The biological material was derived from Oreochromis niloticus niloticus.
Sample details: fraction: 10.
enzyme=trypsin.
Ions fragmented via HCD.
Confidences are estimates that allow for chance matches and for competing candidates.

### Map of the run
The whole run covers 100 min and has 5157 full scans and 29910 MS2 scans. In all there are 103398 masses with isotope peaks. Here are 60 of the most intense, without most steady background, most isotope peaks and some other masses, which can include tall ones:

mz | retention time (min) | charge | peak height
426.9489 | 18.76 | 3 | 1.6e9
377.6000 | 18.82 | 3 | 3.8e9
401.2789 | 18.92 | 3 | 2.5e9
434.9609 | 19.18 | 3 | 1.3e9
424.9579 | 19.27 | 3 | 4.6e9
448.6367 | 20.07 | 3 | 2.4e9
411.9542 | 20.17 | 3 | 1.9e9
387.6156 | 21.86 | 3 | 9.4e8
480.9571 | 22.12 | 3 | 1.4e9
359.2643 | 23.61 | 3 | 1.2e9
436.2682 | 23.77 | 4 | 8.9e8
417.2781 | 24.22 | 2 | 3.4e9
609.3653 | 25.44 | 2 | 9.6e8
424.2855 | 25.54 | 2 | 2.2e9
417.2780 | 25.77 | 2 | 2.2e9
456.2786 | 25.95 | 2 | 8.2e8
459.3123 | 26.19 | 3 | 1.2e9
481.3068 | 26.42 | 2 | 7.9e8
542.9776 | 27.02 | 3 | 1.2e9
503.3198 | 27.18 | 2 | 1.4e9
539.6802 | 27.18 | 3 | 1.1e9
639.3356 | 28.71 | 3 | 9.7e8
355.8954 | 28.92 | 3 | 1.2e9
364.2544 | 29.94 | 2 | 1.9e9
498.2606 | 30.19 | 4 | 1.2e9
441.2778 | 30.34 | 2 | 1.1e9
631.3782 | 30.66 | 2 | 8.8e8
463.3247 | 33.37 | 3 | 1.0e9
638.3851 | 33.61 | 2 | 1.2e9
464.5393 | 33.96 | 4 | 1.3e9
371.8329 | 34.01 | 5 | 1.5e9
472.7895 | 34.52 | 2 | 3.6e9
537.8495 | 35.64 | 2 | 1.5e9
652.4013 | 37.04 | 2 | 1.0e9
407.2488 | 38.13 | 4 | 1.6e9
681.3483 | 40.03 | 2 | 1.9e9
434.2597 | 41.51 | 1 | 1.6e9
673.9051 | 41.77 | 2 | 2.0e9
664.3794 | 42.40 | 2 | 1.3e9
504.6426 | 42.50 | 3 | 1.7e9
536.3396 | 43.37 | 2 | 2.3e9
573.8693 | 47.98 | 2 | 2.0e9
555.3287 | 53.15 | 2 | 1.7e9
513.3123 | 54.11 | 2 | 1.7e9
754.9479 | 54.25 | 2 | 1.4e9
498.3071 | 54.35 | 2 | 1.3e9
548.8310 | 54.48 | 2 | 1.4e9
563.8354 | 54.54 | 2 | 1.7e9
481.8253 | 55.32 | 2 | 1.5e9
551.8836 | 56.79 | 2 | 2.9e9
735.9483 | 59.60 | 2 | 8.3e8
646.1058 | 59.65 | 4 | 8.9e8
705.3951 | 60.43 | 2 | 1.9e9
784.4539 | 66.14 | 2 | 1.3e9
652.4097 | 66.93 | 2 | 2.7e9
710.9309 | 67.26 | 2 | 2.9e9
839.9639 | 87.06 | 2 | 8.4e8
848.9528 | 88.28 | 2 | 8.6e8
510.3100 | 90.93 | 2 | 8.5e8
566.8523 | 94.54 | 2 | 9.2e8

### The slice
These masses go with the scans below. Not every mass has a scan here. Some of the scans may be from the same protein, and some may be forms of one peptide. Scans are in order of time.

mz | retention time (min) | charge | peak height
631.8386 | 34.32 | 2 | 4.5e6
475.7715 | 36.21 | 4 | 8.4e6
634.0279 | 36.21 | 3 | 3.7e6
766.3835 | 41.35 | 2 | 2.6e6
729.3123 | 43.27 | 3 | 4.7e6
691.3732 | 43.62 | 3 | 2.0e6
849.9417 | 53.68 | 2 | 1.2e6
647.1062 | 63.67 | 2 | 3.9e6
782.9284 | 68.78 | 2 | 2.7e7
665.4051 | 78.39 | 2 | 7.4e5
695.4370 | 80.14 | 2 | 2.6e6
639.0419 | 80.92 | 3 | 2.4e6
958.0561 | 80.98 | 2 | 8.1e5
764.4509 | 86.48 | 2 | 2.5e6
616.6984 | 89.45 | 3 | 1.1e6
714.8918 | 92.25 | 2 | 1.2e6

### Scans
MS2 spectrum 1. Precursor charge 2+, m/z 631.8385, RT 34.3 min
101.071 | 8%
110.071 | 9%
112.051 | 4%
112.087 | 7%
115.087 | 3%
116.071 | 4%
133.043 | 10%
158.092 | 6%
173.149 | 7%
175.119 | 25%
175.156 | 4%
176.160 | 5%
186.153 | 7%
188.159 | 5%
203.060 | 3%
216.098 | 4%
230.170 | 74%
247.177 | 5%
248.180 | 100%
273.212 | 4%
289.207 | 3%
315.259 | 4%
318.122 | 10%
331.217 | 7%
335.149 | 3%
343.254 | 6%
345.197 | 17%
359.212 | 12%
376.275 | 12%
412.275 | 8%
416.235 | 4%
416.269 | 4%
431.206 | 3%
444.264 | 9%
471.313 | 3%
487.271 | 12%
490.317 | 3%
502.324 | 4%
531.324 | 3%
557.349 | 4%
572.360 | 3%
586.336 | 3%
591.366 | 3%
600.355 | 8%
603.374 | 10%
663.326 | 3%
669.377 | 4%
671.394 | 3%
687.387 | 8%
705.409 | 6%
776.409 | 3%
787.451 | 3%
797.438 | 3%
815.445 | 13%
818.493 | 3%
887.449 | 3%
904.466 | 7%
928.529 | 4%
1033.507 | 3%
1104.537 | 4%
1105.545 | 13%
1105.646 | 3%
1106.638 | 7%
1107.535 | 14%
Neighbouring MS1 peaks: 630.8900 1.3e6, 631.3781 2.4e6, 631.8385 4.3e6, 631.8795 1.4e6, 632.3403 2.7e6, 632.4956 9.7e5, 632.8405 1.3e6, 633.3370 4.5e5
Match: (tmt)-EQLSQIC(cam)R
Posterior probability: 99%
Protein: Complement C3 (LOC100709003, A0A1D8V6Y7)
Peaks accounted for: [(101.071, "imm Q"), (112.087, "imm R-NH3"), (133.043, "imm C(cam)"), (158.092, "y1-NH3+"), (175.119, "y1+"), (230.170, "intact tag"), (318.122, "y2-NH3+"), (331.217, "a1+"), (335.149, "y2+"), (359.212, "b1+"), (431.206, "y3-NH3+"), (487.271, "b2+"), (572.360, "a3+"), (600.355, "b3+"), (663.326, "y5+"), (669.377, "b4-H2O+"), (687.387, "b4+"), (776.409, "y6+"), (787.451, "a5+"), (797.438, "b5-H2O+"), (815.445, "b5+"), (904.466, "y7+"), (928.529, "b6+")]

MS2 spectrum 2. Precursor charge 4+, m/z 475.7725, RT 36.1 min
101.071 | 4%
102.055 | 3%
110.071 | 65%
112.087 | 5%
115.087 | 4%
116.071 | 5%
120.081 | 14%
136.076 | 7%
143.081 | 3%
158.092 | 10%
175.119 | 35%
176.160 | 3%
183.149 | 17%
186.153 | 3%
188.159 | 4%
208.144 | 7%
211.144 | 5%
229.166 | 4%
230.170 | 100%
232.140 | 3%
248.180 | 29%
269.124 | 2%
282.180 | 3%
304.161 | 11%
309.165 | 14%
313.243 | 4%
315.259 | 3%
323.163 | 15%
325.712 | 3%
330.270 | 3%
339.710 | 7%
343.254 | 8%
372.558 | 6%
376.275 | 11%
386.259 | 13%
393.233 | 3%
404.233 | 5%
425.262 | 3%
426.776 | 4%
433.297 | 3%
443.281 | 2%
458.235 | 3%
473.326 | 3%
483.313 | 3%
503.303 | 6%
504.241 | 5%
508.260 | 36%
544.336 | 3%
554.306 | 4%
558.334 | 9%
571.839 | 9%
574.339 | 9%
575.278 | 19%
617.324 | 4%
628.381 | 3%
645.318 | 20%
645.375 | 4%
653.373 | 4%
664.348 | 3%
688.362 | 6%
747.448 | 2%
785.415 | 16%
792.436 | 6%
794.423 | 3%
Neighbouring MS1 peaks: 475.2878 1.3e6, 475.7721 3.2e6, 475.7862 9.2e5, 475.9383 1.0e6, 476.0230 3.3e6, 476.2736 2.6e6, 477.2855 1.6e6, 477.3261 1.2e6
Match: (tmt)-YDHLK(tmt)PIAAEER
Posterior probability: 99%
Protein: ATP synthase F(0) complex subunit e, mitochondrial (A0A669CKG6)
Peaks accounted for: [(102.055, "imm E"), (110.071, "imm H"), (112.087, "imm R-NH3"), (115.087, "int AA-CO"), (136.076, "imm Y"), (143.081, "int AA"), (158.092, "y1-NH3+"), (175.119, "y1+"), (183.149, "int PI-CO"), (211.144, "int PI"), (230.170, "intact tag"), (282.180, "int PIA"), (304.161, "y2+"), (323.163, "b3++"), (372.558, "b5+++"), (393.233, "b1+"), (504.241, "y4+"), (508.260, "b2+"), (558.334, "b5++"), (571.839, "y8++"), (575.278, "y5+"), (617.324, "a3+"), (628.381, "y9++"), (645.318, "b3+"), (688.362, "y6+"), (785.415, "y7+")]

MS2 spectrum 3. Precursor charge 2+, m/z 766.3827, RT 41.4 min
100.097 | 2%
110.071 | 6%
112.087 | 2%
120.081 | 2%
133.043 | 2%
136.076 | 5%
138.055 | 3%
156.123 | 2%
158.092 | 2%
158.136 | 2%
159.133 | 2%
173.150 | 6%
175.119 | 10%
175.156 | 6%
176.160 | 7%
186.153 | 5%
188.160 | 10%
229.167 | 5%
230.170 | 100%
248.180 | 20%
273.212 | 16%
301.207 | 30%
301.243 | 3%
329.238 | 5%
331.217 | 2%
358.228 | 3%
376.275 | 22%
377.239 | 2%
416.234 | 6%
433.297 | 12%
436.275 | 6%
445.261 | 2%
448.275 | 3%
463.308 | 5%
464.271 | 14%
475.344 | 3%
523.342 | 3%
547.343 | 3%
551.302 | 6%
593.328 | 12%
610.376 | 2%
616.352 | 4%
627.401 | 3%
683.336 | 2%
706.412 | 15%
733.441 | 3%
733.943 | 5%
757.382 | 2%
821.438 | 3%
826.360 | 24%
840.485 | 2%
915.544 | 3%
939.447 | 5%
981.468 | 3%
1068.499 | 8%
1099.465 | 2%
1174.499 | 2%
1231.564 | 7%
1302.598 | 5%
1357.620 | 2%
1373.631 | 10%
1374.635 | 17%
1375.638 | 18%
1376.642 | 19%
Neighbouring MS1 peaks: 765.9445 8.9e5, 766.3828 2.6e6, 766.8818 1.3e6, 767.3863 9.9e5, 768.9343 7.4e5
Match: (tmt)-AYSC(cam)DLC(cam)GK(tmt)
Posterior probability: 50%
Other contenders: (tmt)-AYSC(cam)DIC(cam)GK(tmt) 50%
Protein: C2H2-type domain-containing protein (A0A669F073)
Peaks accounted for, assuming the first: [(133.043, "imm C(cam)"), (136.076, "imm Y"), (230.170, "intact tag"), (273.212, "a1+"), (301.207, "b1+"), (376.275, "y1+"), (433.297, "y2+"), (436.275, "a2+"), (464.271, "b2+"), (551.302, "b3+"), (593.328, "y3+"), (706.412, "y4+"), (757.382, "p-H2O++"), (821.438, "y5+"), (826.360, "b5+"), (939.447, "b6+"), (981.468, "y6+"), (1068.499, "y7+"), (1099.465, "b7+"), (1231.564, "y8+")]

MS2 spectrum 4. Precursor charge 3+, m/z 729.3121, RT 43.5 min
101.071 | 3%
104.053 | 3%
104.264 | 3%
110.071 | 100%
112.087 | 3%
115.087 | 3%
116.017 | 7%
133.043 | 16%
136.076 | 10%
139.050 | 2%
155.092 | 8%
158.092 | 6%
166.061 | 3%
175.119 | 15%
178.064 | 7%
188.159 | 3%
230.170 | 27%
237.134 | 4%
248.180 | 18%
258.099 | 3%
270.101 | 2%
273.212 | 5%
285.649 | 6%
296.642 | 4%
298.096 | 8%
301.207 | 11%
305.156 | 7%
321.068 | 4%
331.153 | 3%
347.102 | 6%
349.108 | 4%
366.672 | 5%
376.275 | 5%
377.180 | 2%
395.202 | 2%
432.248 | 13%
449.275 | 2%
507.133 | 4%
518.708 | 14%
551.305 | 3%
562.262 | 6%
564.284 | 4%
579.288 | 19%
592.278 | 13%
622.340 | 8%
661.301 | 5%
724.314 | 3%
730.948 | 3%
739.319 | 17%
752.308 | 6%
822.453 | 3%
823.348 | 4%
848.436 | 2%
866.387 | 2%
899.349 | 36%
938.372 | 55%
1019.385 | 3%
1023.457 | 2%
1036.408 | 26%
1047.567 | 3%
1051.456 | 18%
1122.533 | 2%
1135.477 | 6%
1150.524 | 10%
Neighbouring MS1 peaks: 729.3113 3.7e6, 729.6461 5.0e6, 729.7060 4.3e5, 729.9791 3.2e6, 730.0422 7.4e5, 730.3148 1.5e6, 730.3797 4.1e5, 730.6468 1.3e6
Match: (tmt)-AVC(cam)C(cam)ADMLHC(cam)C(cam)PSGYR
Posterior probability: 90%
Protein: Granulins domain-containing protein (A0A669B8A9)
Peaks accounted for: [(104.053, "imm M"), (110.071, "imm H"), (112.087, "imm R-NH3"), (133.043, "imm C(cam)"), (136.076, "imm Y"), (158.092, "y1-NH3+"), (175.119, "y1+"), (230.170, "intact tag"), (270.101, "int HC(cam)-CO"), (273.212, "a1+"), (298.096, "int HC(cam)"), (301.207, "b1+"), (321.068, "int C(cam)C(cam)"), (347.102, "int C(cam)AD"), (395.202, "y3+"), (507.133, "int C(cam)C(cam)AD"), (518.708, "y8++"), (562.262, "y5-NH3+"), (579.288, "y5+"), (724.314, "b10++"), (739.319, "y6+"), (899.349, "y7+"), (1019.385, "y8-NH3+"), (1036.408, "y8+"), (1122.533, "a8+"), (1150.524, "b8+")]

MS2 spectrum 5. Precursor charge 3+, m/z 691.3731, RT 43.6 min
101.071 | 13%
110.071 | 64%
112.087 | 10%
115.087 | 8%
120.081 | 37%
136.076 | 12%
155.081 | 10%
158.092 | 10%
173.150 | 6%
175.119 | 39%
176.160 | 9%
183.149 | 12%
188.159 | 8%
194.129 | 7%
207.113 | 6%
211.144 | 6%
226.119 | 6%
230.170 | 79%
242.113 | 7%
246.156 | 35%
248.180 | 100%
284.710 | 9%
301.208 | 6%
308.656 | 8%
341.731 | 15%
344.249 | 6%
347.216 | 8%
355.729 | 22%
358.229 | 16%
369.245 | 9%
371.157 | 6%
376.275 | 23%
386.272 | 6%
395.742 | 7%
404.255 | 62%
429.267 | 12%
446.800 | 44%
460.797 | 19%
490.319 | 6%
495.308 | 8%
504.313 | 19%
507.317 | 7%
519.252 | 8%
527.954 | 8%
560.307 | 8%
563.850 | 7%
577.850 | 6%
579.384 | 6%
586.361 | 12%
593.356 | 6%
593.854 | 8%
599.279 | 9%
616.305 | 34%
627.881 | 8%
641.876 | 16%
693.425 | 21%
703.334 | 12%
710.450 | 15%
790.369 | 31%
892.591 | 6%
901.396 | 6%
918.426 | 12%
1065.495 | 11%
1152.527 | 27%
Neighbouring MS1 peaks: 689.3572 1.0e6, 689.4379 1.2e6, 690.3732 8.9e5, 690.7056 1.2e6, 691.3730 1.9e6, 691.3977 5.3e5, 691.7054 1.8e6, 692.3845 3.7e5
Match: (tmt)-RPLNPISFQSSPGSEAR
Posterior probability: 99%
Protein: ERO1-like protein alpha (ero1a, I3JJ71)
Peaks accounted for: [(101.071, "imm Q"), (112.087, "imm R-NH3"), (120.081, "imm F"), (155.081, "int PG"), (158.092, "y1-NH3+"), (175.119, "y1+"), (183.149, "int PL-CO"), (211.144, "int PL"), (230.170, "intact tag"), (242.113, "int SPG"), (246.156, "y2+"), (308.656, "y6++"), (347.216, "b4-NH3++"), (355.729, "b4++"), (371.157, "int PGSE"), (386.272, "b1+"), (395.742, "b5-NH3++"), (404.255, "b5++"), (460.797, "b6++"), (495.308, "b7-H2O++"), (504.313, "b7++"), (519.252, "y5+"), (577.850, "b8++"), (579.384, "b3-NH3+"), (599.279, "y6-NH3+"), (616.305, "y6+"), (641.876, "b9++"), (693.425, "b4-NH3+"), (703.334, "y7+"), (710.450, "b4+"), (790.369, "y8+"), (901.396, "y9-NH3+"), (918.426, "y9+"), (1065.495, "y10+"), (1152.527, "y11+")]

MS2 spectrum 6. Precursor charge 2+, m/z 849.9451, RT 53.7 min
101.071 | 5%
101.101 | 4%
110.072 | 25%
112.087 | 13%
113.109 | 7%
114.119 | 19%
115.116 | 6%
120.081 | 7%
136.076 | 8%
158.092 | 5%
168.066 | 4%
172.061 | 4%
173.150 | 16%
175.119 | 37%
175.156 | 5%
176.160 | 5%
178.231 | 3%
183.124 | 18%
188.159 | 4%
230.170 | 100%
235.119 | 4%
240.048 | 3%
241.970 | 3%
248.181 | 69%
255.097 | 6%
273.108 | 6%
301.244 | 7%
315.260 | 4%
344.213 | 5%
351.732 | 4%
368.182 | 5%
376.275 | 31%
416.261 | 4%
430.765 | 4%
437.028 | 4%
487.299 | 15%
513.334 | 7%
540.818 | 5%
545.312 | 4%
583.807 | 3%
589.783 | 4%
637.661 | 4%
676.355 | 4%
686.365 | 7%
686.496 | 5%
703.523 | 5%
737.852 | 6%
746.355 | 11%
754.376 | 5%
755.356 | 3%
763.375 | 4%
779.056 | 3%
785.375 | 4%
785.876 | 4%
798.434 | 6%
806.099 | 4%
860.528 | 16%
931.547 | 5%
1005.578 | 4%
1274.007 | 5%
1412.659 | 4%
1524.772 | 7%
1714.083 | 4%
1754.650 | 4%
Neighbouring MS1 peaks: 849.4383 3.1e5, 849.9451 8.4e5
Match: no peptide assigned

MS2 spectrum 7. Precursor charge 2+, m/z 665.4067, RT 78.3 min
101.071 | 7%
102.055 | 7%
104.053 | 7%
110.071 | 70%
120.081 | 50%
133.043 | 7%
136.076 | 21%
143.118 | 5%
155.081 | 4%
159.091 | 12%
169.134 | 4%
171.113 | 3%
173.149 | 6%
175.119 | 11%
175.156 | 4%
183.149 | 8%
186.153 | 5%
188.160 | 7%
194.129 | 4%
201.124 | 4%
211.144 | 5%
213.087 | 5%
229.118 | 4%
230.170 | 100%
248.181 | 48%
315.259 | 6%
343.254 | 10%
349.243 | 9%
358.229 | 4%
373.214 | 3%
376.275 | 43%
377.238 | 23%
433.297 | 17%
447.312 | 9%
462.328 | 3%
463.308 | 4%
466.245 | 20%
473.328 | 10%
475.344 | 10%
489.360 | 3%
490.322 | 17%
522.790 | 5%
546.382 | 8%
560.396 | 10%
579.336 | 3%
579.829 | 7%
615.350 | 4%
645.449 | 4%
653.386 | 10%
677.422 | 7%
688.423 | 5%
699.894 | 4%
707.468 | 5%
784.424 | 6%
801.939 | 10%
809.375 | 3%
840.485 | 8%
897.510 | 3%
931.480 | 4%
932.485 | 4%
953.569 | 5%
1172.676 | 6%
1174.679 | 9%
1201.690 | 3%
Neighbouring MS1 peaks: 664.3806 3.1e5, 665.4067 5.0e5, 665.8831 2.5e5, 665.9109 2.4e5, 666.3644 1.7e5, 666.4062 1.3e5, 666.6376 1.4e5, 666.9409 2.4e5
Match: (tmt)-FIYMLGK(tmt)
Posterior probability: 99%
Protein: Complement C3 (LOC100709003, A0A1D8V6Y7)
Peaks accounted for: [(104.053, "imm M"), (120.081, "imm F"), (136.076, "imm Y"), (230.170, "intact tag"), (349.243, "a1+"), (376.275, "y1+"), (377.238, "b1+"), (433.297, "y2+"), (462.328, "a2+"), (490.322, "b2+"), (546.382, "y3+"), (653.386, "b3+"), (677.422, "y4+"), (784.424, "b4+"), (840.485, "y5+"), (897.510, "b5+"), (953.569, "y6+")]

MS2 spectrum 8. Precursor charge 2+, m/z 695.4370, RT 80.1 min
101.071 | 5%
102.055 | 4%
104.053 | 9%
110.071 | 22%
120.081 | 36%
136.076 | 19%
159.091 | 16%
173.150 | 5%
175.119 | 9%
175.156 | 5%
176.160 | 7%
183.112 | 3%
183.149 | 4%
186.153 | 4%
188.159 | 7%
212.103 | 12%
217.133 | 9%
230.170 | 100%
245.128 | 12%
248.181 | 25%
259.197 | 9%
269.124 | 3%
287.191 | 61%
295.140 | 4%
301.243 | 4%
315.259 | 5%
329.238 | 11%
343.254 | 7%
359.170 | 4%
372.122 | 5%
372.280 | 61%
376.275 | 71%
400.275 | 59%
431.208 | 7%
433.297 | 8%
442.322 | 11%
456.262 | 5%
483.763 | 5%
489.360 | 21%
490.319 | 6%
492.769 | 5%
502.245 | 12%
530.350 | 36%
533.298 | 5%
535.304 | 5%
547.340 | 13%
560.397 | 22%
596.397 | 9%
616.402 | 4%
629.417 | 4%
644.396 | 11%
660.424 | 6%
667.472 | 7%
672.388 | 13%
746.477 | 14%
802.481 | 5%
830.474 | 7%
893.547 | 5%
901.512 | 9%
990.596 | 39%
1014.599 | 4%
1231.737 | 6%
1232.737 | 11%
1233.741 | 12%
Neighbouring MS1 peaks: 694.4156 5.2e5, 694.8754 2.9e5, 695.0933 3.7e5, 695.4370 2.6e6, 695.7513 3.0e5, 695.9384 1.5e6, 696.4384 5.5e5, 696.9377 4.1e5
Match: (tmt)-GIPFWAIK(tmt)
Posterior probability: 99%
Protein: Cathepsin F (ctsf, A0A669FC32)
Peaks accounted for: [(120.081, "imm F"), (159.091, "imm W"), (217.133, "int PF-CO"), (230.170, "intact tag"), (245.128, "int PF"), (259.197, "a1+"), (287.191, "b1+"), (372.280, "a2+"), (376.275, "y1+"), (400.275, "b2+"), (431.208, "int PFW"), (489.360, "y2+"), (502.245, "int PFWA"), (560.397, "y3+"), (616.402, "a4+"), (644.396, "b4+"), (746.477, "y4+"), (802.481, "a5+"), (830.474, "b5+"), (893.547, "y5+"), (901.512, "b6+"), (990.596, "y6+"), (1014.599, "b7+")]

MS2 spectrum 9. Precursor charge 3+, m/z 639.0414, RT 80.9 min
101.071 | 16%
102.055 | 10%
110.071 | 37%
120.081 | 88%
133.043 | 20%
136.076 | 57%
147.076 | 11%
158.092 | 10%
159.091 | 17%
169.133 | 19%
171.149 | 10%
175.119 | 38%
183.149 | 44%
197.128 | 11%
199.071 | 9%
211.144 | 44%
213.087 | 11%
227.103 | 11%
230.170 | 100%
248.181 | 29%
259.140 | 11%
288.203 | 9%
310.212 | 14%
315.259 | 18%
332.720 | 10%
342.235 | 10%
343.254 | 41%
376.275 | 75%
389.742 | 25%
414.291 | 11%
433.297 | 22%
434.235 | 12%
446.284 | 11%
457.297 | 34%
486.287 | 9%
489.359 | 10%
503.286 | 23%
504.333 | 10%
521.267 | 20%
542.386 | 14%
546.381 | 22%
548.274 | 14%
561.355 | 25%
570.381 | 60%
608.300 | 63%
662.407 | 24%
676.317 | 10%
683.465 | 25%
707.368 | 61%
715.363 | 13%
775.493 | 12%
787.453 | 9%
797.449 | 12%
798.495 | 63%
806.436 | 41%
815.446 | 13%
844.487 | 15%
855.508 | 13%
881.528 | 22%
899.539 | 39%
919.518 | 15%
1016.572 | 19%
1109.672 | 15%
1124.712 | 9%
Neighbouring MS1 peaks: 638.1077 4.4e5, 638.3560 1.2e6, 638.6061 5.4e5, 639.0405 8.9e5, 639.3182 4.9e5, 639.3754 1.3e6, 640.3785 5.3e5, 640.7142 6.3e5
Match: (tmt)-LNLLDTPLVVSSGTTR
Posterior probability: 99%
Protein: Complement C3 (LOC100709003, A0A1D8V6Y7)
Peaks accounted for: [(158.092, "y1-NH3+"), (175.119, "y1+"), (230.170, "intact tag"), (259.140, "y2-NH3+"), (310.212, "int PLV"), (315.259, "a1+"), (343.254, "b1+"), (434.235, "y4+"), (457.297, "b2+"), (521.267, "y5+"), (542.386, "a3+"), (570.381, "b3+"), (608.300, "y6+"), (683.465, "b4+"), (707.368, "y7+"), (798.495, "b5+"), (806.436, "y8+"), (881.528, "b6-H2O+"), (899.539, "b6+"), (919.518, "y9+"), (1016.572, "y10+"), (1109.672, "b8+")]

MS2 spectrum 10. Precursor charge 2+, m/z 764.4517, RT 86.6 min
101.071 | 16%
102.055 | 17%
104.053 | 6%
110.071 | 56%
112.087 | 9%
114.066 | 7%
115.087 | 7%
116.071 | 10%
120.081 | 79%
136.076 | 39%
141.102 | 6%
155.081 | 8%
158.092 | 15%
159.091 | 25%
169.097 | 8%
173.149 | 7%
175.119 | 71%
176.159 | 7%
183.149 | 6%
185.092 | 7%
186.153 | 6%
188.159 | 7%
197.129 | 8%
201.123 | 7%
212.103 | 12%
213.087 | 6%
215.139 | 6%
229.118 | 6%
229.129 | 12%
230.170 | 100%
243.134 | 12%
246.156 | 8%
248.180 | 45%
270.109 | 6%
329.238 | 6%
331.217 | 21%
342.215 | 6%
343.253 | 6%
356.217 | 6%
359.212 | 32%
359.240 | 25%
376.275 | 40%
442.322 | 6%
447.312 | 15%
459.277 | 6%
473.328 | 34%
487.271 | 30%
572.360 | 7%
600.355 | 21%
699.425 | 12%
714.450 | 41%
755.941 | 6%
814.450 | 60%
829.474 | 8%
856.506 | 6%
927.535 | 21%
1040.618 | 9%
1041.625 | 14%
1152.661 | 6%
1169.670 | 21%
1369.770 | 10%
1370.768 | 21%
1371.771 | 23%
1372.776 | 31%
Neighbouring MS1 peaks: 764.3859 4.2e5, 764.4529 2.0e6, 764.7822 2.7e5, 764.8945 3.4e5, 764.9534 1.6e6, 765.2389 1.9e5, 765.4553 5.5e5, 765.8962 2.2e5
Match: (tmt)-EQLVDILELAR
Posterior probability: 99%
Protein: ERO1-like protein alpha (ero1a, I3JJ71)
Peaks accounted for: [(101.071, "imm Q"), (102.055, "imm E"), (112.087, "imm R-NH3"), (158.092, "y1-NH3+"), (175.119, "y1+"), (229.129, "y2-NH3+"), (230.170, "intact tag"), (246.156, "y2+"), (331.217, "a1+"), (342.215, "y3-NH3+"), (356.217, "int ILE"), (359.212, "b1+"), (359.240, "y3+"), (459.277, "a2+"), (487.271, "b2+"), (572.360, "a3+"), (600.355, "b3+"), (699.425, "b4+"), (714.450, "y6+"), (755.941, "p-NH3++"), (814.450, "b5+"), (829.474, "y7+"), (927.535, "b6+"), (1040.618, "b7+"), (1041.625, "y9+"), (1152.661, "y10-NH3+"), (1169.670, "b8+")]

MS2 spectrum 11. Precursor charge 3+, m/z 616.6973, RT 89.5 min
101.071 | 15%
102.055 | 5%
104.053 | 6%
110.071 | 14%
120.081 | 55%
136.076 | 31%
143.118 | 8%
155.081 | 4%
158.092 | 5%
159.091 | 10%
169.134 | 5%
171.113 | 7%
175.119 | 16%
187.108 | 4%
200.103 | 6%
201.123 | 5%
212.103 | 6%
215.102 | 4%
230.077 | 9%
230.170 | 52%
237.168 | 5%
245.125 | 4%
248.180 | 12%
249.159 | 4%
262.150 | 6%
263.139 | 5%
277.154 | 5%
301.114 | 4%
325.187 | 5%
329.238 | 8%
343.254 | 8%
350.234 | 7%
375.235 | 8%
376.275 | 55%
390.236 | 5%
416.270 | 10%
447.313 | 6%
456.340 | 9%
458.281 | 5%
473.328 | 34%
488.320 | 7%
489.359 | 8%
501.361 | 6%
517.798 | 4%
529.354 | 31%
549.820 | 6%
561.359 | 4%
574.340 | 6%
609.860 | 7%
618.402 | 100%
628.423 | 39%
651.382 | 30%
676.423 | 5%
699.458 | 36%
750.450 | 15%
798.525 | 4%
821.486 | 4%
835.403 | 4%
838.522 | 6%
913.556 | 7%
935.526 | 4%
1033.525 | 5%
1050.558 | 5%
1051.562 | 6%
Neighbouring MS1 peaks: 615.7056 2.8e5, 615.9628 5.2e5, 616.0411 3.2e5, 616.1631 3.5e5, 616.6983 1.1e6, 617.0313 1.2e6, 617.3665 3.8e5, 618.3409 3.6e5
Match: (tmt)-VSLVAVDNAVYLLSR
Posterior probability: 99%
Protein: Complement C3 (LOC100709003, A0A1D8V6Y7)
Peaks accounted for: [(136.076, "imm Y"), (158.092, "y1-NH3+"), (175.119, "y1+"), (230.170, "intact tag"), (245.125, "y2-NH3+"), (262.150, "y2+"), (301.114, "int DNA"), (329.238, "b1+"), (375.235, "y3+"), (390.236, "int YLL"), (416.270, "b2+"), (488.320, "y4+"), (501.361, "a3+"), (529.354, "b3+"), (628.423, "b4+"), (651.382, "y5+"), (699.458, "b5+"), (750.450, "y6+"), (798.525, "b6+"), (821.486, "y7+"), (913.556, "b7+"), (935.526, "y8+"), (1033.525, "y9-NH3+"), (1050.558, "y9+"), (1051.562, "y9+ iso1")]

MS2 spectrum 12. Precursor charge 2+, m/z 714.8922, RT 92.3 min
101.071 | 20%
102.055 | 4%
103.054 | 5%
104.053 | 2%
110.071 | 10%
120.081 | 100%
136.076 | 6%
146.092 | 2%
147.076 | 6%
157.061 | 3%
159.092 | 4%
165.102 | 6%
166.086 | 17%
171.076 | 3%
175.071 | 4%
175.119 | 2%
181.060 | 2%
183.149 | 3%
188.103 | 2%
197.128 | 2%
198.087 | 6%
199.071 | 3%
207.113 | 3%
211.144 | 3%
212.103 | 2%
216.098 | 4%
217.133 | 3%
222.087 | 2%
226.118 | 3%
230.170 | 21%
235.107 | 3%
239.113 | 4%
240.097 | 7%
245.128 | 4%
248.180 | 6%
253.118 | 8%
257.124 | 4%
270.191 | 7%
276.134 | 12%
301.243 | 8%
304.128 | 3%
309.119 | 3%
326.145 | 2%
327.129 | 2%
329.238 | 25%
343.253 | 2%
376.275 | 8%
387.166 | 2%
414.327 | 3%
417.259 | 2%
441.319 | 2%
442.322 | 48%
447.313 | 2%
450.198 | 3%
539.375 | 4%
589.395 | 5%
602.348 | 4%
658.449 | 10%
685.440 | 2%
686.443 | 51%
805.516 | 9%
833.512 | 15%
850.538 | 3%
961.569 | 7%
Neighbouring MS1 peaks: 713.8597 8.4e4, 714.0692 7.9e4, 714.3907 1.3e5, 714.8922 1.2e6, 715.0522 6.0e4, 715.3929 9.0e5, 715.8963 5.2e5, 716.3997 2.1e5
Match: (tmt)-VLPFFQQSSF
Posterior probability: 99%
Protein: ERO1-like protein alpha (ero1a, I3JJ71)
Peaks accounted for: [(101.071, "imm Q"), (120.081, "imm F"), (147.076, "int SS-CO"), (157.061, "int SS-H2O"), (166.086, "y1+"), (175.071, "int SS"), (183.149, "int LP-CO"), (188.103, "int QS-CO"), (198.087, "int QS-H2O"), (211.144, "int LP"), (216.098, "int QS"), (217.133, "int PF-CO"), (230.170, "intact tag"), (235.107, "y2-H2O+"), (245.128, "int PF"), (253.118, "y2+"), (257.124, "int QQ"), (276.134, "int FQ"), (301.243, "a1+"), (329.238, "b1+"), (414.327, "a2+"), (442.322, "b2+"), (450.198, "y4-H2O+"), (539.375, "b3+"), (658.449, "a4+"), (686.443, "b4+"), (805.516, "a5+"), (833.512, "b5+"), (961.569, "b6+")]

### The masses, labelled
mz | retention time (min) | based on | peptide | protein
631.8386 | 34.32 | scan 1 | (tmt)-EQLSQIC(cam)R | Complement C3 (A0A1D8V6Y7)
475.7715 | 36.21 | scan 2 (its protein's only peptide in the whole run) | (tmt)-YDHLK(tmt)PIAAEER | ATP synthase F(0) complex subunit e, mitochondrial (A0A669CKG6) (rests on one peptide)
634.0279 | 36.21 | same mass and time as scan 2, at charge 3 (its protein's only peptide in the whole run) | (tmt)-YDHLK(tmt)PIAAEER | ATP synthase F(0) complex subunit e, mitochondrial (A0A669CKG6) (rests on one peptide)
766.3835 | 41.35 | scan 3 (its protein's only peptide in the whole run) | (tmt)-AYSC(cam)DLC(cam)GK(tmt) (I or L uncertain) | C2H2-type domain-containing protein (A0A669F073) (rests on one peptide)
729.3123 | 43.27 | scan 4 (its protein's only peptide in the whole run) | (tmt)-AVC(cam)C(cam)ADMLHC(cam)C(cam)PSGYR | Granulins domain-containing protein (A0A669B8A9) (rests on one peptide)
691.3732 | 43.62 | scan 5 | (tmt)-RPLNPISFQSSPGSEAR | ero1a
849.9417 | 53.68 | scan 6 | unlabelled | -
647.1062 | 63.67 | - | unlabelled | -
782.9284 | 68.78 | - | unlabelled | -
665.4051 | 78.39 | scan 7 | (tmt)-FIYMLGK(tmt) | Complement C3 (A0A1D8V6Y7)
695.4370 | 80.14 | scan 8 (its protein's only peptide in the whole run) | (tmt)-GIPFWAIK(tmt) | ctsf (rests on one peptide)
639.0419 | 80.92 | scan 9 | (tmt)-LNLLDTPLVVSSGTTR | Complement C3 (A0A1D8V6Y7)
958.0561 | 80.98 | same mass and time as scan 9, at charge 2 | (tmt)-LNLLDTPLVVSSGTTR | Complement C3 (A0A1D8V6Y7)
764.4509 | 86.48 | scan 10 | (tmt)-EQLVDILELAR | ero1a
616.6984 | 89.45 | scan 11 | (tmt)-VSLVAVDNAVYLLSR | Complement C3 (A0A1D8V6Y7)
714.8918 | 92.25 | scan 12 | (tmt)-VLPFFQQSSF | ero1a

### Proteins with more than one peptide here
- Scans 1, 7, 9 and 11: 4 peptides of Complement C3 (LOC100709003, A0A1D8V6Y7). These scans cover residues 417-432, 616-630, 1619-1626 and 1740-1746 of its 1786 residues.
- Scans 5, 10 and 12: 3 peptides of ERO1-like protein alpha (ero1a, I3JJ71). These scans cover residues 205-221, 308-317 and 332-342 of its 459 residues.